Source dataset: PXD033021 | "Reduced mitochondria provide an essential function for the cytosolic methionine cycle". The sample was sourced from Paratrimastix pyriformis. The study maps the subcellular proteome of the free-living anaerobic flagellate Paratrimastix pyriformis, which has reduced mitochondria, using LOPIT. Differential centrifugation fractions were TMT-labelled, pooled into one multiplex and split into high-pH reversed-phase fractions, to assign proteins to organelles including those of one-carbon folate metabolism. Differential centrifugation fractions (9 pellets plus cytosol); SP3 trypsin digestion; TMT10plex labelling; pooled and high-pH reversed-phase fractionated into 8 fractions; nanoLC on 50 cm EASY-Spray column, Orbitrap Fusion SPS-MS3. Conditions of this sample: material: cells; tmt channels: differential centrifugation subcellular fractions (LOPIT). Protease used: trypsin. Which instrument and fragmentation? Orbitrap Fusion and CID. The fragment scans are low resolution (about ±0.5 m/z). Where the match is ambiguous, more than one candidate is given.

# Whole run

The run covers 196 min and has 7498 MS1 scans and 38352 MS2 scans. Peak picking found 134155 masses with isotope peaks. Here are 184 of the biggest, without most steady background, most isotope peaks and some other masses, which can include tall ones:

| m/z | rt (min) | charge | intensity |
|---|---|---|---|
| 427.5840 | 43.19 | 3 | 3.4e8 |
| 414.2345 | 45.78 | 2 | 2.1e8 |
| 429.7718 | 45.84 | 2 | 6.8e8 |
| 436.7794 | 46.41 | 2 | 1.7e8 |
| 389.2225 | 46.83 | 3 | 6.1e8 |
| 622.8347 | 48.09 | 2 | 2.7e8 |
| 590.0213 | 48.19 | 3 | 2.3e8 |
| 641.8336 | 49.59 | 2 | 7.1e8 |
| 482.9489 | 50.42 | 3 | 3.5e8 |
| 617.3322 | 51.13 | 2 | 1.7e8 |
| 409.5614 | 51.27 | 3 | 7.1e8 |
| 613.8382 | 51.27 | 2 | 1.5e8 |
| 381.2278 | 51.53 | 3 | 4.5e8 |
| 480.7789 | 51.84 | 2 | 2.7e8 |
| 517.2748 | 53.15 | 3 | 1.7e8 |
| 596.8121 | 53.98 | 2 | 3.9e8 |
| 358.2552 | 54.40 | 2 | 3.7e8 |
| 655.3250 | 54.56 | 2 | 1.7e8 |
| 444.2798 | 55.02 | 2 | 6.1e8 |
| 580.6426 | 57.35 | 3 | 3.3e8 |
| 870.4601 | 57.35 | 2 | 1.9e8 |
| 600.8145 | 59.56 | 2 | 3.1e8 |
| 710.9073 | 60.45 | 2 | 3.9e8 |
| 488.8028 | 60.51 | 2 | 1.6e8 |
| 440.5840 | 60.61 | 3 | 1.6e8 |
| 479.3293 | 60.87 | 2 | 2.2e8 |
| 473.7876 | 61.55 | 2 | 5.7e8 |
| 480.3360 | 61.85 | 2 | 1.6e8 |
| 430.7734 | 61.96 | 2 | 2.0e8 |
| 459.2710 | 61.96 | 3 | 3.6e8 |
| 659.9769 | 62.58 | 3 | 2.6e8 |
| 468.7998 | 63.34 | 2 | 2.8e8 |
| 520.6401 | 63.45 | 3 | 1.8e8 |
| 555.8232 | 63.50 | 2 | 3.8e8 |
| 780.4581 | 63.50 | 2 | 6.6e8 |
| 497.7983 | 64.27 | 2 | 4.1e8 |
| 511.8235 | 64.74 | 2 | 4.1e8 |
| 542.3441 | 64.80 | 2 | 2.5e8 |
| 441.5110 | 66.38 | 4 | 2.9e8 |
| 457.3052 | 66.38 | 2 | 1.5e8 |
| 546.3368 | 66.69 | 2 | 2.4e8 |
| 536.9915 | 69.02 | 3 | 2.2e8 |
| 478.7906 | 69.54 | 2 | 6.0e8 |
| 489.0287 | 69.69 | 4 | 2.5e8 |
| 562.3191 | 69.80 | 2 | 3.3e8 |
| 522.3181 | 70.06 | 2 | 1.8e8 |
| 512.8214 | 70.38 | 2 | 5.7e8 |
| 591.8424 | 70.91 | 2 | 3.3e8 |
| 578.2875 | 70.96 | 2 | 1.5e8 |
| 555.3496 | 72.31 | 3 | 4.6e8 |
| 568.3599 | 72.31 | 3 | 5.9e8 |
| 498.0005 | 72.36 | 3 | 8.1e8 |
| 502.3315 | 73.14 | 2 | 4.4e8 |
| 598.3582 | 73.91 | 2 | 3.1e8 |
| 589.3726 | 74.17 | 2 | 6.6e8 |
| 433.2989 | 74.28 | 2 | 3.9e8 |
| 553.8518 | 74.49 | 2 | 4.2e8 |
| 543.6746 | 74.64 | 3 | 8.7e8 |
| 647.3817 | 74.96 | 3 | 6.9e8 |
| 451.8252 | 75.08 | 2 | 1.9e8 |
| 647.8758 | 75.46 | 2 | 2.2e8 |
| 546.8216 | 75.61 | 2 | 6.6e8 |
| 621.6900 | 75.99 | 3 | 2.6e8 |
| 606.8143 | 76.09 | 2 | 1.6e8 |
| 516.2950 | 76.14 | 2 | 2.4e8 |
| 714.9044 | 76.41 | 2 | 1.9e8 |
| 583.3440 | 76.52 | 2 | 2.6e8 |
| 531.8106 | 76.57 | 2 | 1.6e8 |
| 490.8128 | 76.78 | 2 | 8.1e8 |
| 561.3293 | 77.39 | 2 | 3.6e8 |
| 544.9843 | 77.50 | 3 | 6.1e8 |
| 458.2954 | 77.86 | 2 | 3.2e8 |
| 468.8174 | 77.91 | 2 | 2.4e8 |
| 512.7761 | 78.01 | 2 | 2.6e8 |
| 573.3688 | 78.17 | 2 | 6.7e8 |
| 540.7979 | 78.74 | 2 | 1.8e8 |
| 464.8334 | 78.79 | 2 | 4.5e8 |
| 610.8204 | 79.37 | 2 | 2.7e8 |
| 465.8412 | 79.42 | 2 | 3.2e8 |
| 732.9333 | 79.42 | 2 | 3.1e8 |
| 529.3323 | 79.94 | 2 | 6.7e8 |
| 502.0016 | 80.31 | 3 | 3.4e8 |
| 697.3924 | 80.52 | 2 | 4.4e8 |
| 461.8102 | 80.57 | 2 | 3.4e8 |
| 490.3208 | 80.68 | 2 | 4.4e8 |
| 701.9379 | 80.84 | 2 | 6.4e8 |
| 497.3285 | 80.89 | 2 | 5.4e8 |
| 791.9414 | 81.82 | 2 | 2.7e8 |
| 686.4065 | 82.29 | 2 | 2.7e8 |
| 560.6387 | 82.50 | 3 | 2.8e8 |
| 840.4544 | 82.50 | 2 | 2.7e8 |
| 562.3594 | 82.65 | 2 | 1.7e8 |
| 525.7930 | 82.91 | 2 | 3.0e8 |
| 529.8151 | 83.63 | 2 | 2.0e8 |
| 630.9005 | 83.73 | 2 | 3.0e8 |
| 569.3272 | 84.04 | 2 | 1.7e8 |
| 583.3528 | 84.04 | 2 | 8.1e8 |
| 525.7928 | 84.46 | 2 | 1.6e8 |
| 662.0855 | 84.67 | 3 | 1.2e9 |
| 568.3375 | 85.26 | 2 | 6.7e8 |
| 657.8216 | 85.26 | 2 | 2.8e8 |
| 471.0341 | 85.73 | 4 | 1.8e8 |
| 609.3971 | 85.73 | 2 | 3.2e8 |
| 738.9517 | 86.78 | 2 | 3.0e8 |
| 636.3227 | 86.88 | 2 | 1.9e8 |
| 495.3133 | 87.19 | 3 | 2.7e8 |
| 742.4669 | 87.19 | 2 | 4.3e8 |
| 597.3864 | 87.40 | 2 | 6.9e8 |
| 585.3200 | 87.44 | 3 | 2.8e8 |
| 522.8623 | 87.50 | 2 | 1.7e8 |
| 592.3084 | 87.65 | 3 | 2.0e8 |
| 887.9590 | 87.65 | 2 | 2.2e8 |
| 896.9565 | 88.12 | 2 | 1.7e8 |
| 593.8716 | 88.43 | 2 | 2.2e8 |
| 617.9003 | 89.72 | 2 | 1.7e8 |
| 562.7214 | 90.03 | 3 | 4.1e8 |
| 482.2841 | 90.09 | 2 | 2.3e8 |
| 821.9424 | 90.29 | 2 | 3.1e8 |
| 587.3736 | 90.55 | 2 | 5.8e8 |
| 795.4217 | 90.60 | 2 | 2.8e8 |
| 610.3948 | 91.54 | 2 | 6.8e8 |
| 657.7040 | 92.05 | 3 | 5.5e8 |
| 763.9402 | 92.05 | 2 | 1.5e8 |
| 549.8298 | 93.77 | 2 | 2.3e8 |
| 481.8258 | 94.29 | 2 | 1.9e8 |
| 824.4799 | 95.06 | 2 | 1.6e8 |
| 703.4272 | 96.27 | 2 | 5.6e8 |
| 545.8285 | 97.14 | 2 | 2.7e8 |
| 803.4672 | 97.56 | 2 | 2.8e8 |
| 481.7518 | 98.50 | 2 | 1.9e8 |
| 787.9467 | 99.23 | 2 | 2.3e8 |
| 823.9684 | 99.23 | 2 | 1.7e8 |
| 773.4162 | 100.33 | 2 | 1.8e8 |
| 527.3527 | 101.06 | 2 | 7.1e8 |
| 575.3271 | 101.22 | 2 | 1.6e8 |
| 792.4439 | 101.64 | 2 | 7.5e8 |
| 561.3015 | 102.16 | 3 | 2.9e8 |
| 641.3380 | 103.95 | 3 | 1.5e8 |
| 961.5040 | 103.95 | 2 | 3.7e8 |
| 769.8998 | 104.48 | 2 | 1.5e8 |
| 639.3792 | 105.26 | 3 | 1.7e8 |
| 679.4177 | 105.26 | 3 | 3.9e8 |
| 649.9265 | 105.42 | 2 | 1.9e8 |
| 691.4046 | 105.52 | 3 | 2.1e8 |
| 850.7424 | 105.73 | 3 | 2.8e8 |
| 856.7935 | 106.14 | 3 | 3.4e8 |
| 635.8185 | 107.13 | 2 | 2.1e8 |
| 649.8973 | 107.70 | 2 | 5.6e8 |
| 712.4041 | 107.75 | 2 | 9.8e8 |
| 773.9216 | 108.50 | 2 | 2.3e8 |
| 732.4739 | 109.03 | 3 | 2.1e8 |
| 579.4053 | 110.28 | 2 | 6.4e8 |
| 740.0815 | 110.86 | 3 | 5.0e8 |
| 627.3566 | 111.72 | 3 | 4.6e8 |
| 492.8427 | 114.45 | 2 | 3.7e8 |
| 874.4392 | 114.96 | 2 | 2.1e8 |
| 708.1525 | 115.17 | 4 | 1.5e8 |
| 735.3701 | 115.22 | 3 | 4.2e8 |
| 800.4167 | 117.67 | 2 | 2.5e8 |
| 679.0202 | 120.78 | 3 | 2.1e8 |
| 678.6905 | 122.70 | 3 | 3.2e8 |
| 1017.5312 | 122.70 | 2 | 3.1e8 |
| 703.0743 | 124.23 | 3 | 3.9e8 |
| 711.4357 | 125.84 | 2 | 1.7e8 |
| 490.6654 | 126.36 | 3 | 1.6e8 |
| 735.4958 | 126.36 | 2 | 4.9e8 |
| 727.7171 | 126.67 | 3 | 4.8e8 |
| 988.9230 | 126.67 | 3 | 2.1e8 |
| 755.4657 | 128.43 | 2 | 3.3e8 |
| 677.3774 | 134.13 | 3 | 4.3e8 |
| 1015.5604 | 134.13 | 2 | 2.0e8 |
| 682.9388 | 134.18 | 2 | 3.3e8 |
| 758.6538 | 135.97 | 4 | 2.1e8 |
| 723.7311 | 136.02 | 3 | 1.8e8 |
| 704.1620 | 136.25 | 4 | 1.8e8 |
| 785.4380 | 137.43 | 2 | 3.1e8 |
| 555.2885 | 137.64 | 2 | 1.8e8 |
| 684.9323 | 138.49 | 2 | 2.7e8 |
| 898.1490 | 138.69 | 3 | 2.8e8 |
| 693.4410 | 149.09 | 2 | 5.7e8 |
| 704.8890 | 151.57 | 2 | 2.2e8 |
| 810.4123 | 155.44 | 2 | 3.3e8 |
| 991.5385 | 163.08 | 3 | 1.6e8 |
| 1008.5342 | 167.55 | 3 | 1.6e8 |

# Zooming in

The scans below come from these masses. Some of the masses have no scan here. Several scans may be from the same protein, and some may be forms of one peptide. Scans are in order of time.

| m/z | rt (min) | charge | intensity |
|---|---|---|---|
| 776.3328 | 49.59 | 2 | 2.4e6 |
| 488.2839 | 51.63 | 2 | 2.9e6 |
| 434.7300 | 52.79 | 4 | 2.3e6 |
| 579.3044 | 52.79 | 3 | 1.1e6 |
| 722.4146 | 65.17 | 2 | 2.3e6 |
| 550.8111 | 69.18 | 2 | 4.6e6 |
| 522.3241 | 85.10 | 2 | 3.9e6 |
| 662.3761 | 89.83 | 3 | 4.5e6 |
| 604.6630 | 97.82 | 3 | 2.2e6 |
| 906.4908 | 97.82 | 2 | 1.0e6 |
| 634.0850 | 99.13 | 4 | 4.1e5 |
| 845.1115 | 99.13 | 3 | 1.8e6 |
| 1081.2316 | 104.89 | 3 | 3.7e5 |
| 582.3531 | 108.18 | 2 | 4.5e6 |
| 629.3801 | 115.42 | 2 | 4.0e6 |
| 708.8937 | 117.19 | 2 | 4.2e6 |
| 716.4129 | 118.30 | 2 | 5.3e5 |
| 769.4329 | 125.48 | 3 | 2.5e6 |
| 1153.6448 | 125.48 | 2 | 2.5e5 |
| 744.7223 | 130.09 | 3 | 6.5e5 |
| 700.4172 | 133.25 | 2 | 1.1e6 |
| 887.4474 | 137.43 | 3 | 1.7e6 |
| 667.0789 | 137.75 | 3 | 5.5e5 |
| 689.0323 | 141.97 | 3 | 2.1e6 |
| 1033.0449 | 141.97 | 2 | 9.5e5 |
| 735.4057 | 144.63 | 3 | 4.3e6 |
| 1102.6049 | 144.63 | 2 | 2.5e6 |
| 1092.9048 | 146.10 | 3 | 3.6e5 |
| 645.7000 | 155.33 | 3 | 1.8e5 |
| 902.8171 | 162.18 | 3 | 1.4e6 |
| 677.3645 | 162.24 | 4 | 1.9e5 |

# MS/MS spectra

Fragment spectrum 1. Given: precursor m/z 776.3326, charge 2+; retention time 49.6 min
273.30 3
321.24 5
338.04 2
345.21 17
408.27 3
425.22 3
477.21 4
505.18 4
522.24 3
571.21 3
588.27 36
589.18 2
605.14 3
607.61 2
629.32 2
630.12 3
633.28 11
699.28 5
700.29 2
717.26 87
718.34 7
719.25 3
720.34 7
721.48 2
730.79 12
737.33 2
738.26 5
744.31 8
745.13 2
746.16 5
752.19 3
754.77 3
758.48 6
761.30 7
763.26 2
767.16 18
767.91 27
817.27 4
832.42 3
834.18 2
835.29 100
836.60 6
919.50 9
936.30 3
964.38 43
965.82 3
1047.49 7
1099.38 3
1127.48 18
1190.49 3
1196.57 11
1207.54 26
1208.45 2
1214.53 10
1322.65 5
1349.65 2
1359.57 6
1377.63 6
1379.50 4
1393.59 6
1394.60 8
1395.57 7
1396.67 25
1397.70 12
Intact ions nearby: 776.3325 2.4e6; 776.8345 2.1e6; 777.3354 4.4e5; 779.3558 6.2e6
What each peak is: 425.22 (y3 +SYR), 588.27 (y4 +Y), 717.26 (y5 +E), 832.42 (y6 +D), 919.50 (y7 +S), 1047.49 (y8 +Q), 1207.54 (y9 +C(cam)), 345.21 (b1 +(tmt)-D), 505.18 (b2 +C(cam)), 633.28 (b3 +Q), 720.34 (b4 +S), 835.29 (b5 +D), 964.38 (b6 +E), 1127.48 (b7 +Y), 1214.53 (b8 +S), 1377.63 (b9 +Y), 321.24 (y2-NH3), 571.21 (y4-NH3), 699.28 (y5-H2O), 1190.49 (y9-NH3), 817.27 (b5-H2O), 1196.57 (b8-H2O), 1359.57 (b9-H2O), 477.21 (a2), 1349.65 (a9), 767.16 (prec-H2O(2+)), 589.18 (y4 M+1), 718.34 (y5 M+1), 721.48 (b4 M+1), 1208.45 (y9 M+1)
Proposed sequence: (tmt)-DC(cam)QSDEYSYR - almost certain, 99%
From: E3 ubiquitin-protein ligase (PAPYR_3188, A0ABQ8UN07)

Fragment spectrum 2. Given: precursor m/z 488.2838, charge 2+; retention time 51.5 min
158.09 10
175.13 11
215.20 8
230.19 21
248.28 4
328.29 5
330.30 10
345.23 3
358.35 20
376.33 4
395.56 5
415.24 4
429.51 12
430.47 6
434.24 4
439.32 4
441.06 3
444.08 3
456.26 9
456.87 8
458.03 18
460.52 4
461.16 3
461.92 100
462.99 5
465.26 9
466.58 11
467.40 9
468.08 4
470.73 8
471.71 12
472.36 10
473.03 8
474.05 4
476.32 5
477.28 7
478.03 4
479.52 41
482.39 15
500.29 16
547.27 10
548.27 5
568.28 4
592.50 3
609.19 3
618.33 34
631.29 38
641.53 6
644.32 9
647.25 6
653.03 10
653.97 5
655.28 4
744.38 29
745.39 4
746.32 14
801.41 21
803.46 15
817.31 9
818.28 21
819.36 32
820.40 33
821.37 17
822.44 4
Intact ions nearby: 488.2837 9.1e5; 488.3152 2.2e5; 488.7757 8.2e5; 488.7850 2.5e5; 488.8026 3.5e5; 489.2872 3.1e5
What each peak is: 175.13 (y1 +R), 345.23 (y3 +LG), 647.25 (y6 +AAC(cam)), 631.29 (b4), 744.38 (b5 +L), 801.41 (b6 +G), 158.09 (y1-NH3), 479.52 (prec-H2O(2+)), 745.39 (b5 M+1)
Proposed sequence: (tmt)-VAAC(cam)LGR - highly likely, 90%
From: Heat shock 70 kDa protein 14 (PAPYR_6858, A0ABQ8UEE5)

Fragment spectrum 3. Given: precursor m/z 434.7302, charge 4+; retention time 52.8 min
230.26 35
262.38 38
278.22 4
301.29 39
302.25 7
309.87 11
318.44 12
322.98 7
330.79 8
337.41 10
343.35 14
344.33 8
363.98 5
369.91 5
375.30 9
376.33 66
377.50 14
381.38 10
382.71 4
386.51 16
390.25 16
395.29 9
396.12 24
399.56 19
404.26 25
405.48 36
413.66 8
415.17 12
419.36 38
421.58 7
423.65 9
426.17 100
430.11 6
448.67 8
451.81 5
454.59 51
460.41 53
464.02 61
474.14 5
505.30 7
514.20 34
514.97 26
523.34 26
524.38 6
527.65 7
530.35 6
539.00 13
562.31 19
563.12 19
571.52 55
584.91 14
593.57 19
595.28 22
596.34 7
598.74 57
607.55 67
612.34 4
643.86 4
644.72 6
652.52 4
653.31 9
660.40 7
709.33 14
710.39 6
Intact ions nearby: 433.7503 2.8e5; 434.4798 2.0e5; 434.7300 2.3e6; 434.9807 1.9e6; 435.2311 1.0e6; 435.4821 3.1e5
What each peak is: 376.33 (y1 +K(tmt)), 523.34 (y2 +F), 262.38 (y2(2+)), 660.40 (y3 +H), 330.79 (y3(2+)), 395.29 (y4(2+) +E), 464.02 (y5(2+) +H), 514.20 (y6(2+) +T), 571.52 (y7(2+) +N), 653.31 (y8(2+) +Y), 301.29 (b1 +(tmt)-A), 595.28 (b3 +MY), 709.33 (b4 +N), 539.00 (b7(2+) +THE), 607.55 (b8(2+) +H), 404.26 (a2), 405.48 (b8(3+) or b5(2+)), 377.50 (y1 M+1), 524.38 (y2 M+1), 596.34 (b3 M+1), 710.39 (b4 M+1)
Proposed sequence: (tmt)-AMYNTHEHFK(tmt) - almost certain, 99%
From: Oligoendopeptidase F (PAPYR_8097, A0ABQ8UG04)

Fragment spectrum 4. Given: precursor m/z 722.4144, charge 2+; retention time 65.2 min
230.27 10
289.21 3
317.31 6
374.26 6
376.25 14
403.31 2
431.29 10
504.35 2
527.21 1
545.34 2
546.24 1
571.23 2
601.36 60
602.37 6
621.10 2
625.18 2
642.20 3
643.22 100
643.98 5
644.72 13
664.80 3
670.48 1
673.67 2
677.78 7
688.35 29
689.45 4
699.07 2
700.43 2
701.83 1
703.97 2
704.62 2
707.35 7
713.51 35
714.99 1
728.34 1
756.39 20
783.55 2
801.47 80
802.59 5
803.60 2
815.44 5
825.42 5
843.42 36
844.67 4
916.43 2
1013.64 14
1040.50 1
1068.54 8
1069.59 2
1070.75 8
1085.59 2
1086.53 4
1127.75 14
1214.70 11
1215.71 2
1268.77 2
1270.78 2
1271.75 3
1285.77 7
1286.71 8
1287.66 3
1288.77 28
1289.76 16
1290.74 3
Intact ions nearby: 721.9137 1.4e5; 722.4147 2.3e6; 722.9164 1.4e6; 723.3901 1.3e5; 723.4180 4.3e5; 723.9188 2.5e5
What each peak is: 376.25 (y1 +K(tmt)), 504.35 (y2 +Q), 601.36 (y3 +P), 688.35 (y4 +S), 801.47 (y5 +L), 1013.64 (y7 +PD), 1070.75 (y8 +G), 1127.75 (y9 +G), 317.31 (b1 +(tmt)-S), 374.26 (b2 +G), 431.29 (b3 +G), 643.22 (b5 +PD), 756.39 (b6 +L), 843.42 (b7 +S), 1068.54 (b9 +PQ), 783.55 (y5-H2O), 825.42 (b7-H2O), 289.21 (a1), 403.31 (a3), 815.44 (a7), 713.51 (prec-H2O(2+)), 602.37 (y3 M+1), 689.45 (y4 M+1), 802.59 (y5 M+1), 1069.59 (b9 M+1)
Proposed sequence: (tmt)-SGGPDLSPQK(tmt) - almost certain, 99%
From: E3 ubiquitin-protein ligase (PAPYR_3188, A0ABQ8UN07)

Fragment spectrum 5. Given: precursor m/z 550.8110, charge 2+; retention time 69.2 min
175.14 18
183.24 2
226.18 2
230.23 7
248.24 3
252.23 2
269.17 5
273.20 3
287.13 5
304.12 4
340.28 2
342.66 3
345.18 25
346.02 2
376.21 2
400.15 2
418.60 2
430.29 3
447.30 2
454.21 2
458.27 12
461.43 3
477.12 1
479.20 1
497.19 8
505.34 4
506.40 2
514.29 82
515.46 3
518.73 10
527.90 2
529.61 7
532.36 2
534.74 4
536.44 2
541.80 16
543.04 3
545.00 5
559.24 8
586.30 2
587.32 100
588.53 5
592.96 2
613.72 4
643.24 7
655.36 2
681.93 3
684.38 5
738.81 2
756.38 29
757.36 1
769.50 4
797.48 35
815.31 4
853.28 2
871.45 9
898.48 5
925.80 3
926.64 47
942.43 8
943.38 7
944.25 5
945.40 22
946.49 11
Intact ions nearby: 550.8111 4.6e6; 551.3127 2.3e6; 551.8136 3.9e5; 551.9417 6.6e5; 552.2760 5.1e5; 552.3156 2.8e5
What each peak is: 175.14 (y1 +R), 304.12 (y2 +E), 514.29 (y4 +PI), 643.24 (y5 +E), 756.38 (y6 +L), 345.18 (b1 +(tmt)-D), 458.27 (b2 +L), 587.32 (b3 +E), 684.38 (b4 +P), 797.48 (b5 +I), 926.64 (b6 +E), 287.13 (y2-NH3), 497.19 (y4-NH3), 430.29 (a2), 559.24 (a3), 769.50 (a5), 898.48 (a6), 541.80 (prec-H2O(2+)), 515.46 (y4 M+1), 757.36 (y6 M+1)
Proposed sequence: (tmt)-DLEPIER - almost certain, 99%
From: E3 ubiquitin-protein ligase (PAPYR_3188, A0ABQ8UN07)

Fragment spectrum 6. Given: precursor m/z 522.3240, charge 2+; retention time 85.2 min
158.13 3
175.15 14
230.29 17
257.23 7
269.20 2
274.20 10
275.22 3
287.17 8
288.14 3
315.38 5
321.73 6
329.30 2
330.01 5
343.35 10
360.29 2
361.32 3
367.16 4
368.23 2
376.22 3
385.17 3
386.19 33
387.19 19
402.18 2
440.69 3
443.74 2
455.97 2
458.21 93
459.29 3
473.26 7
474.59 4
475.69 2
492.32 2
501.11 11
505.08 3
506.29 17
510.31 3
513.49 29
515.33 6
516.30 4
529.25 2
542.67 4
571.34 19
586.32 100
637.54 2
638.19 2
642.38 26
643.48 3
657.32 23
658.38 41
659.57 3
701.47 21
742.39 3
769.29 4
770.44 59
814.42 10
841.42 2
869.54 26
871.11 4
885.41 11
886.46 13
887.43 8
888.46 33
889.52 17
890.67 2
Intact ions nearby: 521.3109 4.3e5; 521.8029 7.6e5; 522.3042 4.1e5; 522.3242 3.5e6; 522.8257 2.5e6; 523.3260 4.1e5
What each peak is: 175.15 (y1 +R), 274.20 (y2 +V), 402.18 (y3 +Q), 473.26 (y4 +A), 586.32 (y5 +L), 701.47 (y6 +D), 343.35 (b1 +(tmt)-L), 458.21 (b2 +D), 571.34 (b3 +L), 642.38 (b4 +A), 770.44 (b5 +Q), 869.54 (b6 +V), 158.13 (y1-NH3), 257.23 (y2-NH3), 385.17 (y3-NH3), 315.38 (a1), 513.49 (prec-H2O(2+)), 459.29 (b2 M+1), 643.48 (b4 M+1)
Proposed sequence: (tmt)-LDLAQVR - highly likely, 95%
From: E3 ubiquitin-protein ligase (PAPYR_3188, A0ABQ8UN07)

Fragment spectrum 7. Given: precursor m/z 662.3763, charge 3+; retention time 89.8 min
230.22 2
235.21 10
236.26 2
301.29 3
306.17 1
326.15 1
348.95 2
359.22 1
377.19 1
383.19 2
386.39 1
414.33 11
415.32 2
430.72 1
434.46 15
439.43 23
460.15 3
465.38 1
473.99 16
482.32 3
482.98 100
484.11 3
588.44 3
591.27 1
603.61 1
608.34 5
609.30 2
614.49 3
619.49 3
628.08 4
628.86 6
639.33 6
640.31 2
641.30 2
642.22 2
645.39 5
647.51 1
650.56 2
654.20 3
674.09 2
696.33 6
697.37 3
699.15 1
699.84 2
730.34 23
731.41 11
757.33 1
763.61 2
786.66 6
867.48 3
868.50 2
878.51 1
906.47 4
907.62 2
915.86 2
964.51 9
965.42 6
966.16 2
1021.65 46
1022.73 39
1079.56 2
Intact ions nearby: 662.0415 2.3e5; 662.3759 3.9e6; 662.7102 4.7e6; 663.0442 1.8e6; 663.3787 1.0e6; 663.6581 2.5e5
What each peak is: 460.15 (y4), 730.34 (y7 +AAQ), 867.48 (y8 +H), 434.46 (y8(2+)), 964.51 (y9 +P), 482.98 (y9(2+)), 645.39 (y12(2+) +PLD), 786.66 (y15(2+) +PQG), 301.29 (b1 +(tmt)-A), 414.33 (b2 +I), 639.33 (b4 +PQ), 696.33 (b5 +G), 906.47 (b7 +PL), 1021.65 (b8 +D), 473.99 (y9-H2O(2+)), 619.49 (b10-H2O(2+)), 415.32 (b2 M+1), 640.31 (b4 M+1), 697.37 (b5 M+1), 731.41 (y7 M+1), 868.50 (y8 M+1), 907.62 (b7 M+1), 965.42 (y9 M+1)
Proposed sequence: (tmt)-AIPQGPLDPHAAQTLAR - almost certain, 99%
From: E3 ubiquitin-protein ligase (PAPYR_3188, A0ABQ8UN07)

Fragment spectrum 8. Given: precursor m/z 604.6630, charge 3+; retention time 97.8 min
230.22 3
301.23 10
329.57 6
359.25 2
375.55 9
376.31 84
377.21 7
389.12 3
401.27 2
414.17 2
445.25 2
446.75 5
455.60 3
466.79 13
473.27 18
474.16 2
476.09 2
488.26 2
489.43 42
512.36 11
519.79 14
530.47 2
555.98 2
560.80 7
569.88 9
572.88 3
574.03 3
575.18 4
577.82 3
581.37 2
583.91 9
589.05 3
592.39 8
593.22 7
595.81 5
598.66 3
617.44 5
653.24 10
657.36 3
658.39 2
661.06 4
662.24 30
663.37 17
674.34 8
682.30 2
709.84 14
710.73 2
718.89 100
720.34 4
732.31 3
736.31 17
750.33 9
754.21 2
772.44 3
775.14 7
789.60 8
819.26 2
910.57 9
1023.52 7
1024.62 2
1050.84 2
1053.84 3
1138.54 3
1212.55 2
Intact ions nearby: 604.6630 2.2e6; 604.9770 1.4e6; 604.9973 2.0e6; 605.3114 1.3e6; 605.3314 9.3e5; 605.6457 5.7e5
What each peak is: 376.31 (y1 +K(tmt)), 489.43 (y2 +I), 617.44 (y3 +Q), 789.60 (y5 +DG), 445.25 (b2 +(tmt)-NT), 592.39 (b3 +F), 750.33 (b5 +AS), 910.57 (b6 +C(cam)), 1023.52 (b7 +L), 512.36 (b7(2+)), 1138.54 (b8 +D), 569.88 (b8(2+)), 662.24 (b10(2+) +GQ), 718.89 (b11(2+) +I), 772.44 (y5-NH3), 446.75 (b6-H2O(2+)), 560.80 (b8-H2O(2+)), 653.24 (b10-H2O(2+)), 709.84 (b11-H2O(2+)), 377.21 (y1 M+1), 1024.62 (b7 M+1)
Proposed sequence: (tmt)-NTFASC(cam)LDGQIK(tmt) - almost certain, 99%
From: Oligoendopeptidase F (PAPYR_8097, A0ABQ8UG04)

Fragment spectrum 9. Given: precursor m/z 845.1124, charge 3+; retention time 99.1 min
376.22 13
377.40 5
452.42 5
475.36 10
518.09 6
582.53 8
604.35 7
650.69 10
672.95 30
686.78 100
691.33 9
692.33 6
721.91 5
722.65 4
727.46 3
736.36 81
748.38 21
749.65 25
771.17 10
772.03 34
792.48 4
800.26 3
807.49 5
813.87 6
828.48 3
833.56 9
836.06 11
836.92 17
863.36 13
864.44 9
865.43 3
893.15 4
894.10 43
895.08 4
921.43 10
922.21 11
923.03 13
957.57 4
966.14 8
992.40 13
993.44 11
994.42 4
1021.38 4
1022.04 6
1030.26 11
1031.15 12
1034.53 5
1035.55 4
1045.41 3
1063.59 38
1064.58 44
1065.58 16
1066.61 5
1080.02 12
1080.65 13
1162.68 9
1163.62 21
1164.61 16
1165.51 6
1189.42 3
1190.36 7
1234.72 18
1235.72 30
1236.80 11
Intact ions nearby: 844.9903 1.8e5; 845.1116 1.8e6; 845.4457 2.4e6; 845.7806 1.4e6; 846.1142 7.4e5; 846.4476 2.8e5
What each peak is: 376.22 (y1 +K(tmt)), 475.36 (y2 +V), 604.35 (y3 +E), 748.38 (y5 +GS), 863.36 (y6 +D), 992.40 (y7 +E), 1063.59 (y8 +A), 1162.68 (y9 +V), 650.69 (y10(2+) +H), 792.48 (b5), 921.43 (b6 +E), 1034.53 (b7 +I), 1163.62 (b8 +E), 1234.72 (b9 +A), 686.78 (b10(2+) +H), 736.36 (b11(2+) +V), 836.06 (b13(2+) +AE), 1030.26 (b17(2+)), 1080.02 (b18(2+) +V), 1045.41 (y8-H2O), 691.33 (y4 or b4), 922.21 (y15(2+) or b15(2+)), 377.40 (y1 M+1), 1035.55 (b7 M+1), 1164.61 (b8 M+1)
Proposed sequence: (tmt)-GLQYTEIEAHVAEDGSEVK(tmt) - almost certain, 99%
From: Transducin family protein / WD-40 repeat family protein (PAPYR_3834, A0ABQ8UMS8)

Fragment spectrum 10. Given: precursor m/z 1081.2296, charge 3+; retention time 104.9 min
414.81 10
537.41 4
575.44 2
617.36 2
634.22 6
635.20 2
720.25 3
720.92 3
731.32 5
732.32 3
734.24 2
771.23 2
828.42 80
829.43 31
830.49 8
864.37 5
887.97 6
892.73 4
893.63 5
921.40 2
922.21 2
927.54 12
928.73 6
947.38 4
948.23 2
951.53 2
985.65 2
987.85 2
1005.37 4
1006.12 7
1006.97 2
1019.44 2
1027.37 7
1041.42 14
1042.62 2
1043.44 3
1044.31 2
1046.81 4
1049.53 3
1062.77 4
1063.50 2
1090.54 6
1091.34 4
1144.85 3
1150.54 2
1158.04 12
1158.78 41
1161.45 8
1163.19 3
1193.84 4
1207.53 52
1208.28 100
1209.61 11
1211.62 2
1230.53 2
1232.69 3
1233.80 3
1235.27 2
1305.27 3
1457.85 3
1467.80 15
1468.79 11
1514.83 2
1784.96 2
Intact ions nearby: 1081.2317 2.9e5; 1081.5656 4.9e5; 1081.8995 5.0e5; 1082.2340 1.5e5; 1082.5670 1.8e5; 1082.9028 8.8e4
What each peak is: 537.41 (y5), 634.22 (y6 +P), 731.32 (y7 +P), 828.42 (y8 +P), 414.81 (y8(2+)), 927.54 (y9 +V), 1090.54 (y10 +Y), 1232.69 (y12 +AA), 1457.85 (y14 +PQ), 1514.83 (y15 +G), 887.97 (y17(2+) +PY), 921.40 (b6), 1467.80 (b11), 864.37 (b13(2+) +PY), 1784.96 (b14 +G), 1005.37 (b16(2+) +PQ), 1041.42 (b17(2+) +A), 1158.04 (b19(2+) +AY), 1207.53 (b20(2+) +V), 1230.53 (b9-NH3), 1161.45 (y11 or y22(2+)), 635.20 (y6 M+1), 732.32 (y7 M+1), 829.43 (y8 M+1), 928.73 (y9 M+1), 1233.80 (y12 M+1), 1468.79 (b11 M+1)
Proposed sequence: (tmt)-FRPAGYPQTGYPYGPQAAYVPPPPPPAR - highly likely, 90%
From: Heat shock 70 kDa protein 14 (PAPYR_6858, A0ABQ8UEE5)

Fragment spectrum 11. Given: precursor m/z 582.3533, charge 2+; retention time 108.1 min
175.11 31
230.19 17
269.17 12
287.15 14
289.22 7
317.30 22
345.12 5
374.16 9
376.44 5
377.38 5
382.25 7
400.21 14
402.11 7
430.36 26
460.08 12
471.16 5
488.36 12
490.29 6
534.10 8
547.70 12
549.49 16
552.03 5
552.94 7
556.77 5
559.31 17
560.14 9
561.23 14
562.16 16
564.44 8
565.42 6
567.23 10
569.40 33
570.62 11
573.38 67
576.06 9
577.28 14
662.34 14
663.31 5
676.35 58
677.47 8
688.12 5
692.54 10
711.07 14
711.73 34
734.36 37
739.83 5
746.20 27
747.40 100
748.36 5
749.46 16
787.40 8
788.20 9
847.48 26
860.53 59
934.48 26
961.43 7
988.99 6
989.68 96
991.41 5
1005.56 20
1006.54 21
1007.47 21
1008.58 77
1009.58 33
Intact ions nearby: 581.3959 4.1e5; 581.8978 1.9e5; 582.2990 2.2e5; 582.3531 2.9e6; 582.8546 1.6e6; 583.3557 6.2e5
What each peak is: 175.11 (y1 +R), 488.36 (y4 +ALE), 734.36 (y6 +FV), 847.48 (y7 +L), 317.30 (b1 +(tmt)-S), 430.36 (b2 +L), 577.28 (b3 +F), 676.35 (b4 +V), 747.40 (b5 +A), 860.53 (b6 +L), 989.68 (b7 +E), 287.15 (y2-NH3), 400.21 (y3-NH3), 471.16 (y4-NH3), 559.31 (b3-H2O), 289.22 (a1), 549.49 (a3), 573.38 (prec-H2O(2+)), 677.47 (b4 M+1), 748.36 (b5 M+1)
Proposed sequence: (tmt)-SLFVALER - almost certain, 99%
From: E3 ubiquitin-protein ligase (PAPYR_3188, A0ABQ8UN07)

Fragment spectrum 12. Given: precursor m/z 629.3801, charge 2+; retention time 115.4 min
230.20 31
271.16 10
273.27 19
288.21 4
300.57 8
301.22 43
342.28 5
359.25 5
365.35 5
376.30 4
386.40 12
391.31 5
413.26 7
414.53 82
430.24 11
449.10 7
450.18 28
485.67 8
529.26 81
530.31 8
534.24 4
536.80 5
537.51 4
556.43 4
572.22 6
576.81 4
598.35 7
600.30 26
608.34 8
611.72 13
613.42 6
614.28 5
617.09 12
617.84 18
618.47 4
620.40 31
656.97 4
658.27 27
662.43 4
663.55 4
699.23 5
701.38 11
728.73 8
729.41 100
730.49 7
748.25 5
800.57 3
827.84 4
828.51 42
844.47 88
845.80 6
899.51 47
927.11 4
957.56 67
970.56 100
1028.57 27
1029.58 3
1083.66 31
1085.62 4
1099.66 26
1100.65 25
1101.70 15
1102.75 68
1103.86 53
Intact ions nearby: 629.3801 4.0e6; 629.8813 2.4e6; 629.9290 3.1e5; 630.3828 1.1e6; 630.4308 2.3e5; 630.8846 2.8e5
What each peak is: 288.21 (y2 +IR), 359.25 (y3 +A), 430.24 (y4 +A), 529.26 (y5 +V), 658.27 (y6 +E), 844.47 (y7 +W), 957.56 (y8 +L), 301.22 (b1 +(tmt)-A), 600.30 (b3 +LW), 729.41 (b4 +E), 828.51 (b5 +V), 899.51 (b6 +A), 970.56 (b7 +A), 1083.66 (b8 +I), 271.16 (y2-NH3), 342.28 (y3-NH3), 413.26 (y4-NH3), 273.27 (a1), 386.40 (a2), 701.38 (a4), 800.57 (a5), 620.40 (prec-H2O(2+)), 530.31 (y5 M+1), 730.49 (b4 M+1)
Proposed sequence: (tmt)-ALWEVAAIR - almost certain, 99%
From: E3 ubiquitin-protein ligase (PAPYR_3188, A0ABQ8UN07)

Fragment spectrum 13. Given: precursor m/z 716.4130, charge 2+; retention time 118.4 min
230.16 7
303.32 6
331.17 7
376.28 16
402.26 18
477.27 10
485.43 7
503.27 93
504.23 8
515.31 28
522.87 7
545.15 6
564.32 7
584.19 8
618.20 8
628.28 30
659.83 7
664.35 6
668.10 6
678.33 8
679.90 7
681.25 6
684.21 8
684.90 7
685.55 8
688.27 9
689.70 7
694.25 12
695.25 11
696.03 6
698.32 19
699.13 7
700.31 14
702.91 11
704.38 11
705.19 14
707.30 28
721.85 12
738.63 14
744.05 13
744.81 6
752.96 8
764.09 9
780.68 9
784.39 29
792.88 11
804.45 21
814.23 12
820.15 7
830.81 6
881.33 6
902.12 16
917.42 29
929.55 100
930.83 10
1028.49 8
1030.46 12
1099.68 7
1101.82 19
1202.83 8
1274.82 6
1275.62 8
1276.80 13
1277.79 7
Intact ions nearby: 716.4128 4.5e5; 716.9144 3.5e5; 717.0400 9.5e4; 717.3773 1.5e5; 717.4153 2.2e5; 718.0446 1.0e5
What each peak is: 503.27 (y5), 618.20 (y6 +D), 804.45 (y7 +W), 917.42 (y8 +I), 1030.46 (y9 +I), 1101.82 (y10 +A), 331.17 (b1 +(tmt)-T), 402.26 (b2 +A), 515.31 (b3 +I), 628.28 (b4 +I), 814.23 (b5 +W), 929.55 (b6 +D), 1028.49 (b7 +V), 1099.68 (b8 +A), 485.43 (y5-H2O), 303.32 (a1), 707.30 (prec-H2O(2+)), 504.23 (y5 M+1)
Proposed sequence: (tmt)-TAIIWDVATGR - almost certain, 99%
From: Transducin family protein / WD-40 repeat family protein (PAPYR_3834, A0ABQ8UMS8)

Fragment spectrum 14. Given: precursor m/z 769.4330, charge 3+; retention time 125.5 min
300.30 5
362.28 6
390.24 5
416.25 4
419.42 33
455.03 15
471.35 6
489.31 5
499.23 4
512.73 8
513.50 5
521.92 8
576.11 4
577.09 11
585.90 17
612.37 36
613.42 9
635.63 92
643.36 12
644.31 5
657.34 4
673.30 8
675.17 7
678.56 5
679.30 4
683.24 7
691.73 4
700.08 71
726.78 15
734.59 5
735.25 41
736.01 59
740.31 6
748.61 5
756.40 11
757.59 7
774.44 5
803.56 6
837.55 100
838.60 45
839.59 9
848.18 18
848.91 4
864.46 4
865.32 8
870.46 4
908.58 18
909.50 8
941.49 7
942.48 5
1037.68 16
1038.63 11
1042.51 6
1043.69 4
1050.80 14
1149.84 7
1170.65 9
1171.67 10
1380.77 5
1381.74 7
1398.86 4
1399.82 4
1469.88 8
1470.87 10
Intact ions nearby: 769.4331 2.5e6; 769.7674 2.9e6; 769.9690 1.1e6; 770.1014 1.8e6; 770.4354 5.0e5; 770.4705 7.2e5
What each peak is: 416.25 (y3 +LQR), 612.37 (y5 +PV), 740.31 (y7 +GA), 837.55 (y8 +P), 419.42 (y8(2+)), 908.58 (y9 +A), 455.03 (y9(2+)), 1037.68 (y10 +E), 643.36 (b3 +(tmt)-QWV), 756.40 (b4 +L), 870.46 (b5 +N), 941.49 (b6 +A), 1042.51 (b7 +T), 521.92 (b7(2+)), 1170.65 (b8 +Q), 585.90 (b8(2+)), 635.63 (b9(2+) +V), 1398.86 (b10 +E), 700.08 (b10(2+)), 1469.88 (b11 +A), 735.25 (b11(2+)), 848.18 (b14(2+) +PGA), 1380.77 (b10-H2O), 1381.74 (b10-NH3), 803.56 (b13-H2O(2+)), 613.42 (y5 M+1), 644.31 (b3 M+1), 757.59 (b4 M+1), 838.60 (y8 M+1), 909.50 (y9 M+1), 1038.63 (y10 M+1), 1043.69 (b7 M+1), 1399.82 (b10 M+1)
Proposed sequence: (tmt)-QWVLNATQVEAPGAPVLQR - almost certain, 99%
From: E3 ubiquitin-protein ligase (PAPYR_3188, A0ABQ8UN07)

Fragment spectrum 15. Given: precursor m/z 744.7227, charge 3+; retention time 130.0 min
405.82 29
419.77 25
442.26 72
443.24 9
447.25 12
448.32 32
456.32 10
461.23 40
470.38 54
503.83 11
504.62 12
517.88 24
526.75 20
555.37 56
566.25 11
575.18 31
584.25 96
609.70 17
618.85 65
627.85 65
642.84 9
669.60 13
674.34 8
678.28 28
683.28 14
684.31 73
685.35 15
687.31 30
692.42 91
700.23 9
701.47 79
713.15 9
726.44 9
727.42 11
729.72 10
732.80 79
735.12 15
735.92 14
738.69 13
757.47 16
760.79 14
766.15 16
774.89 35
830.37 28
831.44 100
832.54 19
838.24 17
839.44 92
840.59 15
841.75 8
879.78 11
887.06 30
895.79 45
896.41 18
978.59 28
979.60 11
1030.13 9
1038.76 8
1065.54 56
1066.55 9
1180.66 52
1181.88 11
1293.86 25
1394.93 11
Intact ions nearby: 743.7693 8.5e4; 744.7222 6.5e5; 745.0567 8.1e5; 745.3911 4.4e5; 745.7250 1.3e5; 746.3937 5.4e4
What each peak is: 442.26 (y4), 555.37 (y5 +I), 684.31 (y6 +E), 831.44 (y7 +F), 978.59 (y8 +F), 1065.54 (y9 +S), 1180.66 (y10 +D), 419.77 (b5(2+)), 470.38 (b6(2+) +T), 526.75 (b7(2+) +L), 584.25 (b8(2+) +D), 627.85 (b9(2+) +S), 701.47 (b10(2+) +F), 774.89 (b11(2+) +F), 839.44 (b12(2+) +E), 895.79 (b13(2+) +I), 757.47 (y13-H2O(2+)), 683.28 (b4-H2O), 618.85 (b9-H2O(2+)), 692.42 (b10-H2O(2+)), 830.37 (b12-H2O(2+)), 887.06 (b13-H2O(2+)), 738.69 (prec-H2O(3+)), 443.24 (y4 M+1), 685.35 (y6 M+1), 832.54 (y7 M+1), 979.60 (y8 M+1), 1066.55 (y9 M+1)
Proposed sequence: (tmt)-VEQDHTLDSFFEIPAVR - almost certain, 99%
From: E3 ubiquitin-protein ligase (PAPYR_3188, A0ABQ8UN07)

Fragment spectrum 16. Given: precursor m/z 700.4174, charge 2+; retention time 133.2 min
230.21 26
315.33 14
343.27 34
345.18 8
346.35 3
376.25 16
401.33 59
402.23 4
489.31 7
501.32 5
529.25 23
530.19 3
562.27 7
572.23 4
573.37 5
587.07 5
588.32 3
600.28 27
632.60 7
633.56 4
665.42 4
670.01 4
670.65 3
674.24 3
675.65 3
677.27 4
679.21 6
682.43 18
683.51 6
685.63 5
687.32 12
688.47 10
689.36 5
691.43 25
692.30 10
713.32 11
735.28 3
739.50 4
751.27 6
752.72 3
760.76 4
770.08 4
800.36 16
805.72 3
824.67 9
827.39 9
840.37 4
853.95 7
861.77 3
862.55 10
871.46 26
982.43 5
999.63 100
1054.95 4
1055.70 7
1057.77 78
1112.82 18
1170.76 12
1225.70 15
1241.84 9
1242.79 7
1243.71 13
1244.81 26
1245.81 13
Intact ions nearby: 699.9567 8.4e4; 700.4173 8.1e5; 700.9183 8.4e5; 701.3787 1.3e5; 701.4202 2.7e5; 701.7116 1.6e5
What each peak is: 401.33 (y3 +LLR), 573.37 (y5 +GD), 687.32 (y6 +N), 800.36 (y7 +L), 871.46 (y8 +A), 1057.77 (y9 +W), 343.27 (b1 +(tmt)-I), 529.25 (b2 +W), 600.28 (b3 +A), 713.32 (b4 +L), 827.39 (b5 +N), 999.63 (b7 +GD), 1112.82 (b8 +L), 1225.70 (b9 +L), 982.43 (b7-NH3), 315.33 (a1), 501.32 (a2), 572.23 (a3), 691.43 (prec-H2O(2+)), 402.23 (y3 M+1), 530.19 (b2 M+1)
Proposed sequence: (tmt)-IWALNGDLLR - almost certain, 99%
From: Transducin family protein / WD-40 repeat family protein (PAPYR_3834, A0ABQ8UMS8)

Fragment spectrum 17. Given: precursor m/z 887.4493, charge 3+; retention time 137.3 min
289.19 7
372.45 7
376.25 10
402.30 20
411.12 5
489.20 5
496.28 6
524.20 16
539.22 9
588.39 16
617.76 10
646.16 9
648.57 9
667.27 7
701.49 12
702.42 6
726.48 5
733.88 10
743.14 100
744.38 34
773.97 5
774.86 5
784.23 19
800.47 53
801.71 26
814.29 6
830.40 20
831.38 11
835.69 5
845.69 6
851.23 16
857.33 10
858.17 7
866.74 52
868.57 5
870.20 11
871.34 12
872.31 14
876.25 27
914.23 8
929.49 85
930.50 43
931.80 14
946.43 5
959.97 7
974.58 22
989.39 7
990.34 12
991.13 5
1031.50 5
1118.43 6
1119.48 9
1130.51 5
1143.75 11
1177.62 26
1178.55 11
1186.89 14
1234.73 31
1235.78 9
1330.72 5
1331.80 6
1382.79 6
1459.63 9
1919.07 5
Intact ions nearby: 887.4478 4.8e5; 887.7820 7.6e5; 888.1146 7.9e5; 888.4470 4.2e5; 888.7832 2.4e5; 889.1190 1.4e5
What each peak is: 289.19 (y2 +NR), 402.30 (y3 +L), 646.16 (y5 +PF), 743.14 (y6 +P), 372.45 (y6(2+)), 830.40 (y7 +S), 990.34 (y8 +C(cam)), 1119.48 (y9 +E), 617.76 (y10(2+) +D), 866.74 (y15(2+)), 489.20 (b2 +(tmt)-C(cam)V), 588.39 (b3 +V), 701.49 (b4 +L), 800.47 (b5 +V), 929.49 (b6 +E), 1130.51 (b18(2+)), 1186.89 (b19(2+) +L), 726.48 (y6-NH3), 1330.72 (y11-NH3), 1459.63 (y12-NH3), 857.33 (y15-H2O(2+)), 648.57 (b10-H2O(2+)), 1177.62 (b19-H2O(2+)), 1234.73 (y10 or b20-H2O(2+)), 702.42 (b4 M+1), 831.38 (y7 M+1), 930.50 (b6 M+1), 1331.80 (y11-NH3 M+1)
Proposed sequence: (tmt)-C(cam)VVLVEPGTELDEC(cam)SPPFLNR - almost certain, 99%
From: E3 ubiquitin-protein ligase (PAPYR_3188, A0ABQ8UN07)

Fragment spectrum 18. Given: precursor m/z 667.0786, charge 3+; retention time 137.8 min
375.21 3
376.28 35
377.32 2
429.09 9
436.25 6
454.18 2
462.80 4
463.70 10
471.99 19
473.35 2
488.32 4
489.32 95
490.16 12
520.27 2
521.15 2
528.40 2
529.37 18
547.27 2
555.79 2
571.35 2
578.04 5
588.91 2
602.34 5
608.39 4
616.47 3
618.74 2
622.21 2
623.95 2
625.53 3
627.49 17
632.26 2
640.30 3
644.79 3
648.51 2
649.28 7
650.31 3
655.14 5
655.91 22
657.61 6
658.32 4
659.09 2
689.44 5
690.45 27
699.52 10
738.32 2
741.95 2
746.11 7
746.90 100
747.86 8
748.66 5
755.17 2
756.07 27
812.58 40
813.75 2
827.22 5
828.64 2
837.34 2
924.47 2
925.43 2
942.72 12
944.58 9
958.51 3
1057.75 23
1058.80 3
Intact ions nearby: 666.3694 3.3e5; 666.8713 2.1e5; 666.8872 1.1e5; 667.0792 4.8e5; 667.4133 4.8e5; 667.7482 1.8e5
What each peak is: 376.28 (y1 +K(tmt)), 489.32 (y2 +I), 689.44 (y4 +SL), 942.72 (y7 +PVG), 471.99 (y7(2+)), 528.40 (y8(2+) +L), 657.61 (b4), 944.58 (b7 +GTE), 1057.75 (b8 +L), 529.37 (b8(2+)), 627.49 (b10(2+) +PV), 655.91 (b11(2+) +G), 699.52 (b12(2+) +S), 756.07 (b13(2+) +L), 812.58 (b14(2+) +I), 690.45 (b12-H2O(2+)), 463.70 (b7-H2O(2+) or y7-NH3(2+)), 746.90 (b13-H2O(2+) or y5), 377.32 (y1 M+1), 490.16 (y2 M+1), 1058.80 (b8 M+1)
Proposed sequence: (tmt)-SNLIGTELPVGSLIK(tmt) - almost certain, 99%
From: Transducin family protein / WD-40 repeat family protein (PAPYR_3834, A0ABQ8UMS8)

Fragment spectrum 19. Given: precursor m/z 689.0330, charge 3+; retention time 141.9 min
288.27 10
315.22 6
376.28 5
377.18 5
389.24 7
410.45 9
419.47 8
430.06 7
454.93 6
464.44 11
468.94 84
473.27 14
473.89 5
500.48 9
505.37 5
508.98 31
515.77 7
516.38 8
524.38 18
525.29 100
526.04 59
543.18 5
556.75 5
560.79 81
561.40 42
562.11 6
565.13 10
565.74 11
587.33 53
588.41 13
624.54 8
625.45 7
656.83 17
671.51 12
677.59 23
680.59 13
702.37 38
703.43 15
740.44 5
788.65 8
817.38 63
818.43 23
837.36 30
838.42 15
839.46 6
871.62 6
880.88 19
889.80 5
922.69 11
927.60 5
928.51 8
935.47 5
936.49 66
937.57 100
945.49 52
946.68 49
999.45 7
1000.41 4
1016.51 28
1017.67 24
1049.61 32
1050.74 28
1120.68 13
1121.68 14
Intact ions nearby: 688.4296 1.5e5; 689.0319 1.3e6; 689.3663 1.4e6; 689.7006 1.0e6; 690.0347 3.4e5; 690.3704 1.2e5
What each peak is: 288.27 (y2 +LR), 389.24 (y3 +T), 587.33 (y5 +PT), 702.37 (y6 +D), 817.38 (y7 +D), 945.49 (y8 +Q), 1016.51 (y9 +A), 508.98 (y9(2+)), 565.74 (y10(2+) +L), 377.18 (b1 +(tmt)-F), 524.38 (b2 +F), 837.36 (b5 +PTD), 936.49 (b6 +V), 468.94 (b6(2+)), 1049.61 (b7 +L), 525.29 (b7(2+)), 1120.68 (b8 +A), 560.79 (b8(2+)), 928.51 (y8-NH3), 464.44 (y8-H2O(2+)), 999.45 (y9-NH3), 473.27 (y8(2+) or y4-NH3), 588.41 (y5 M+1), 703.43 (y6 M+1), 818.43 (y7 M+1), 838.42 (b5 M+1), 1000.41 (y9-NH3 M+1)
Proposed sequence: (tmt)-FFPTDVLAQDDPTTLR - almost certain, 99%
From: E3 ubiquitin-protein ligase (PAPYR_3188, A0ABQ8UN07)

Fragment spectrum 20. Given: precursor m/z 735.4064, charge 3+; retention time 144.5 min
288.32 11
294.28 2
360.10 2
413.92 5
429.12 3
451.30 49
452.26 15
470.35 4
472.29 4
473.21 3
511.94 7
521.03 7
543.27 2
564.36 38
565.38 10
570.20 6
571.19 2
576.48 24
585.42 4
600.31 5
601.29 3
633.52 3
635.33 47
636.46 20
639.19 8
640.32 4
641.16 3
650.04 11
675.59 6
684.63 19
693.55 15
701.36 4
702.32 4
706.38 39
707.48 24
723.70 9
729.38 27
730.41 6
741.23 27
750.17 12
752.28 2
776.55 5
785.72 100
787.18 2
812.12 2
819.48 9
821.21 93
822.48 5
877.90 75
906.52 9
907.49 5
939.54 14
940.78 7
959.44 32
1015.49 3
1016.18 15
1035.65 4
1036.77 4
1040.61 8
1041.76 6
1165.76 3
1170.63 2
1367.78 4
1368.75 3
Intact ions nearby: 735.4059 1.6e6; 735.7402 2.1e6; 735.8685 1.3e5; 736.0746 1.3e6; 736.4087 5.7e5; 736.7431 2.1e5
What each peak is: 288.32 (y2 +LR), 451.30 (y3 +Y), 564.36 (y4 +I), 635.33 (y5 +A), 706.38 (y6 +A), 819.48 (y7 +L), 906.52 (y8 +S), 1035.65 (y9 +E), 633.52 (y11(2+) +TE), 472.29 (b2 +(tmt)-LE), 543.27 (b3 +A), 600.31 (b4 +G), 729.38 (b5 +E), 939.54 (b7 +PL), 1040.61 (b8 +T), 585.42 (b9(2+) +E), 650.04 (b10(2+) +E), 693.55 (b11(2+) +S), 750.17 (b12(2+) +L), 785.72 (b13(2+) +A), 821.21 (b14(2+) +A), 877.90 (b15(2+) +I), 959.44 (b16(2+) +Y), 1015.49 (b17(2+) +L), 822.48 (y15-H2O(2+)), 576.48 (b9-H2O(2+)), 776.55 (b13-H2O(2+)), 701.36 (a5), 452.26 (y3 M+1), 565.38 (y4 M+1), 636.46 (y5 M+1), 730.41 (b5 M+1), 907.49 (y8 M+1), 1041.76 (b8 M+1)
Proposed sequence: (tmt)-LEAGEPLTEESLAAIYLR - almost certain, 99%
From: Oligoendopeptidase F (PAPYR_8097, A0ABQ8UG04)

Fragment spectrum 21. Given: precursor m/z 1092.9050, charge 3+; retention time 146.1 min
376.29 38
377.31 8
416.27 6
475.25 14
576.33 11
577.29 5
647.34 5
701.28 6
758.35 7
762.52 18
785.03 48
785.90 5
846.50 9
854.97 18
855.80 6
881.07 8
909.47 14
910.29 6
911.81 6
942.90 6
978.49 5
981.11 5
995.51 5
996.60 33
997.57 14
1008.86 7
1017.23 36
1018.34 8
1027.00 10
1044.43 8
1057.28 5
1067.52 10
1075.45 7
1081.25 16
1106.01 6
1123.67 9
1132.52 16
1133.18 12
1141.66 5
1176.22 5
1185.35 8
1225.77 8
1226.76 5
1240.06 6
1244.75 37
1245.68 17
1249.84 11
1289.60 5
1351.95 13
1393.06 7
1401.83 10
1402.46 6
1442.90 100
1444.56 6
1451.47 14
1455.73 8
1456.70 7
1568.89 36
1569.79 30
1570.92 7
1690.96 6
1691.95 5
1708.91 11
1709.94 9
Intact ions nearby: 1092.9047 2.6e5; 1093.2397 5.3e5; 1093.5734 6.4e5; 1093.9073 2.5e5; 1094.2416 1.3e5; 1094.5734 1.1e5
What each peak is: 376.29 (y1 +K(tmt)), 576.33 (y3 +TV), 647.34 (y4 +A), 762.52 (y5 +D), 909.47 (y6 +F), 996.60 (y7 +S), 1067.52 (y8 +A), 1225.77 (y10 +GT), 1708.91 (y14), 854.97 (y14(2+)), 911.81 (y15(2+) +L), 1017.23 (y17(2+) +PN), 416.27 (b1 +(tmt)-W), 701.28 (b4 +SPT), 758.35 (b5 +G), 1244.75 (b10), 1455.73 (b12 +PN), 1568.89 (b13 +L), 785.03 (b13(2+)), 1027.00 (b17(2+)), 1401.83 (b25(2+)), 1451.47 (b26(2+) +V), 978.49 (y7-H2O), 1690.96 (y14-H2O), 881.07 (b15-H2O(2+)), 475.25 (y2 or a2), 1132.52 (b20-H2O(2+) or b20-NH3(2+)), 377.31 (y1 M+1), 577.29 (y3 M+1), 910.29 (y6 M+1), 997.57 (y7 M+1), 1226.76 (y10 M+1), 1245.68 (b10 M+1), 1456.70 (b12 M+1), 1569.79 (b13 M+1), 1691.95 (y14-H2O M+1), 1709.94 (y14 M+1)
Proposed sequence: (tmt)-WSPTGPSTSNPNLPLC(cam)LGTASFDATVK(tmt) - almost certain, 99%
From: Transducin family protein / WD-40 repeat family protein (PAPYR_3834, A0ABQ8UMS8)

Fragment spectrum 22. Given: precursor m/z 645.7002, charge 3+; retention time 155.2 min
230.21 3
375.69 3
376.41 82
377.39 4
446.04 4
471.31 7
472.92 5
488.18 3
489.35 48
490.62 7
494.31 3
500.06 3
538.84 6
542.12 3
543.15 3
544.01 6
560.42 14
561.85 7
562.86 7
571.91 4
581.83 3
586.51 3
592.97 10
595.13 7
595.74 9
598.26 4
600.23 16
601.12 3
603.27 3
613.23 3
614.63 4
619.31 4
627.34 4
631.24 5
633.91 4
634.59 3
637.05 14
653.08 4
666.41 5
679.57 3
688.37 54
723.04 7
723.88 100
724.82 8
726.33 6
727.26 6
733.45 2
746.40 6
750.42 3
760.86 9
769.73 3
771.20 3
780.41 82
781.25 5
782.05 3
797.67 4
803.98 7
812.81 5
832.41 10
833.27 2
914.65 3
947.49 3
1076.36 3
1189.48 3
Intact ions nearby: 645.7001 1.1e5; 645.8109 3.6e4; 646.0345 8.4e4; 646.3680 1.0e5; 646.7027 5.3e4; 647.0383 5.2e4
What each peak is: 376.41 (y1 +K(tmt)), 489.35 (y2 +L), 560.42 (y3 +A), 746.40 (y5 +DA), 733.45 (b5), 832.41 (b6 +V), 947.49 (b7 +D), 538.84 (b8(2+) +E), 595.74 (b9(2+) +L), 688.37 (b11(2+) +DA), 723.88 (b12(2+) +A), 780.41 (b13(2+) +L), 471.31 (y2-H2O), 592.97 (y9-H2O(2+)), 377.39 (y1 M+1), 833.27 (b6 M+1)
Proposed sequence: (tmt)-EFGGLVDELDAALK(tmt) - almost certain, 99%
From: Oligoendopeptidase F (PAPYR_8097, A0ABQ8UG04)

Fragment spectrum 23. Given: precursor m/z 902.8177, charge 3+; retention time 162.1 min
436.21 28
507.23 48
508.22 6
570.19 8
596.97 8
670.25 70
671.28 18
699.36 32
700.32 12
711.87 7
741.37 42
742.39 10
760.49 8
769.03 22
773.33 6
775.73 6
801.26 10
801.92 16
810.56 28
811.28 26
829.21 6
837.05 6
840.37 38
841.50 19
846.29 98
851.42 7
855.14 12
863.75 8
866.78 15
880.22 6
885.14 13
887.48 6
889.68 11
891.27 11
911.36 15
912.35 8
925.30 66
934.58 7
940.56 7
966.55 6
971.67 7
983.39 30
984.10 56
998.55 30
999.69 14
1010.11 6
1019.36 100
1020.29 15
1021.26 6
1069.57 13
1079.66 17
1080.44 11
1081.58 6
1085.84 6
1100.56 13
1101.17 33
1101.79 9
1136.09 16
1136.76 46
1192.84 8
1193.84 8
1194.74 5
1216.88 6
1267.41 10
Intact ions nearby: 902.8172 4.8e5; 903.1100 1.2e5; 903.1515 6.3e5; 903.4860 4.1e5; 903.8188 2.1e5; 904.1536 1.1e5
What each peak is: 436.21 (y3 +C(cam)TR), 507.23 (y4 +A), 670.25 (y5 +Y), 741.37 (y6 +A), 840.37 (y7 +V), 911.36 (y8 +A), 998.55 (y9 +S), 699.36 (b5), 966.55 (b8 +PLG), 1079.66 (b9 +L), 1192.84 (b10 +L), 769.03 (b13(2+) +QDT), 855.14 (b15(2+) +TA), 1019.36 (b19(2+)), 1100.56 (b20(2+) +Y), 1136.09 (b21(2+) +A), 810.56 (b14-H2O(2+)), 846.29 (b15-H2O(2+)), 889.68 (b16-H2O(2+)), 925.30 (b17-H2O(2+)), 1010.11 (b19-H2O(2+)), 508.22 (y4 M+1), 671.28 (y5 M+1), 700.32 (b5 M+1), 742.39 (y6 M+1), 841.50 (y7 M+1), 912.35 (y8 M+1), 999.69 (y9 M+1)
Proposed sequence: (tmt)-IGGLEPLGLLQDTTASAVAYAC(cam)TR - almost certain, 99%
From: Heat shock 70 kDa protein 14 (PAPYR_6858, A0ABQ8UEE5)

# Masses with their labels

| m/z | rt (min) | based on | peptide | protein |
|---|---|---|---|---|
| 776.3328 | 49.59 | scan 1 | (tmt)-DC(cam)QSDEYSYR | E3 ubiquitin-protein ligase (A0ABQ8UN07) |
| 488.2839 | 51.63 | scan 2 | (tmt)-VAAC(cam)LGR | Heat shock 70 kDa protein 14 (A0ABQ8UEE5) |
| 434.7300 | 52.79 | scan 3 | (tmt)-AMYNTHEHFK(tmt) | Oligoendopeptidase F (A0ABQ8UG04) |
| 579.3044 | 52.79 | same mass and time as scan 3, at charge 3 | (tmt)-AMYNTHEHFK(tmt) | Oligoendopeptidase F (A0ABQ8UG04) |
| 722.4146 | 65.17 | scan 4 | (tmt)-SGGPDLSPQK(tmt) | E3 ubiquitin-protein ligase (A0ABQ8UN07) |
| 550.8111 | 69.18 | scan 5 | (tmt)-DLEPIER | E3 ubiquitin-protein ligase (A0ABQ8UN07) |
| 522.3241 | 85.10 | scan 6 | (tmt)-LDLAQVR | E3 ubiquitin-protein ligase (A0ABQ8UN07) |
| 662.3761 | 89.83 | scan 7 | (tmt)-AIPQGPLDPHAAQTLAR | E3 ubiquitin-protein ligase (A0ABQ8UN07) |
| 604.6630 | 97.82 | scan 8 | (tmt)-NTFASC(cam)LDGQIK(tmt) | Oligoendopeptidase F (A0ABQ8UG04) |
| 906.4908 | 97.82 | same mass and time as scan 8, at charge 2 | (tmt)-NTFASC(cam)LDGQIK(tmt) | Oligoendopeptidase F (A0ABQ8UG04) |
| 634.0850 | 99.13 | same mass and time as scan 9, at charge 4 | (tmt)-GLQYTEIEAHVAEDGSEVK(tmt) | Transducin family protein / WD-40 repeat family protein (A0ABQ8UMS8) |
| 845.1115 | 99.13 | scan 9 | (tmt)-GLQYTEIEAHVAEDGSEVK(tmt) | Transducin family protein / WD-40 repeat family protein (A0ABQ8UMS8) |
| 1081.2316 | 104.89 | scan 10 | (tmt)-FRPAGYPQTGYPYGPQAAYVPPPPPPAR | Heat shock 70 kDa protein 14 (A0ABQ8UEE5) |
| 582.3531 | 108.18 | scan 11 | (tmt)-SLFVALER | E3 ubiquitin-protein ligase (A0ABQ8UN07) |
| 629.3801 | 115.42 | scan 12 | (tmt)-ALWEVAAIR | E3 ubiquitin-protein ligase (A0ABQ8UN07) |
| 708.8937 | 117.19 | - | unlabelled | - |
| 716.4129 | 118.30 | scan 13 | (tmt)-TAIIWDVATGR | Transducin family protein / WD-40 repeat family protein (A0ABQ8UMS8) |
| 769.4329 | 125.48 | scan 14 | (tmt)-QWVLNATQVEAPGAPVLQR | E3 ubiquitin-protein ligase (A0ABQ8UN07) |
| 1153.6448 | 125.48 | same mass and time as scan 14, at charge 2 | (tmt)-QWVLNATQVEAPGAPVLQR | E3 ubiquitin-protein ligase (A0ABQ8UN07) |
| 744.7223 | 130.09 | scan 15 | (tmt)-VEQDHTLDSFFEIPAVR | E3 ubiquitin-protein ligase (A0ABQ8UN07) |
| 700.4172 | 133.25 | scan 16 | (tmt)-IWALNGDLLR | Transducin family protein / WD-40 repeat family protein (A0ABQ8UMS8) |
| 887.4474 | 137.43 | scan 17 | (tmt)-C(cam)VVLVEPGTELDEC(cam)SPPFLNR | E3 ubiquitin-protein ligase (A0ABQ8UN07) |
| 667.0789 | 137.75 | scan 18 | (tmt)-SNLIGTELPVGSLIK(tmt) | Transducin family protein / WD-40 repeat family protein (A0ABQ8UMS8) |
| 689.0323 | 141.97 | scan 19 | (tmt)-FFPTDVLAQDDPTTLR | E3 ubiquitin-protein ligase (A0ABQ8UN07) |
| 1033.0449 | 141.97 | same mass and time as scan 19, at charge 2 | (tmt)-FFPTDVLAQDDPTTLR | E3 ubiquitin-protein ligase (A0ABQ8UN07) |
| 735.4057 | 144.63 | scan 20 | (tmt)-LEAGEPLTEESLAAIYLR | Oligoendopeptidase F (A0ABQ8UG04) |
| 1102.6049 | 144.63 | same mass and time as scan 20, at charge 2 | (tmt)-LEAGEPLTEESLAAIYLR | Oligoendopeptidase F (A0ABQ8UG04) |
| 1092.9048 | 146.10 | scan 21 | (tmt)-WSPTGPSTSNPNLPLC(cam)LGTASFDATVK(tmt) | Transducin family protein / WD-40 repeat family protein (A0ABQ8UMS8) |
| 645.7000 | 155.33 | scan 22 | (tmt)-EFGGLVDELDAALK(tmt) | Oligoendopeptidase F (A0ABQ8UG04) |
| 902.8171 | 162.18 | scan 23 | (tmt)-IGGLEPLGLLQDTTASAVAYAC(cam)TR | Heat shock 70 kDa protein 14 (A0ABQ8UEE5) |
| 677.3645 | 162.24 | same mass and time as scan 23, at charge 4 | (tmt)-IGGLEPLGLLQDTTASAVAYAC(cam)TR | Heat shock 70 kDa protein 14 (A0ABQ8UEE5) |

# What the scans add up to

- Scans 1, 4, 5, 6, 7, 11, 12, 14, 15, 17 and 19: 11 peptides of E3 ubiquitin-protein ligase (PAPYR_3188, A0ABQ8UN07). These scans cover residues 2447-2454, 2538-2547, 2611-2631, 2656-2674, 3082-3098, 3517-3532, 3616-3622, 3714-3720, 3999-4007, 4350-4366 and 4454-4463 of its 4819 residues.
- Scans 2, 10 and 23: 3 peptides of Heat shock 70 kDa protein 14 (PAPYR_6858, A0ABQ8UEE5). These scans cover residues 186-209, 351-357 and 1085-1112 of its 1232 residues.
- Scans 3, 8, 20 and 22: 4 peptides of Oligoendopeptidase F (PAPYR_8097, A0ABQ8UG04). These scans cover residues 217-238, 475-492 and 614-627 of its 629 residues.
- Scans 9, 13, 16, 18 and 21: 5 peptides of Transducin family protein / WD-40 repeat family protein (PAPYR_3834, A0ABQ8UMS8). These scans cover residues 37-51, 56-74, 276-285, 314-324 and 424-450 of its 538 residues.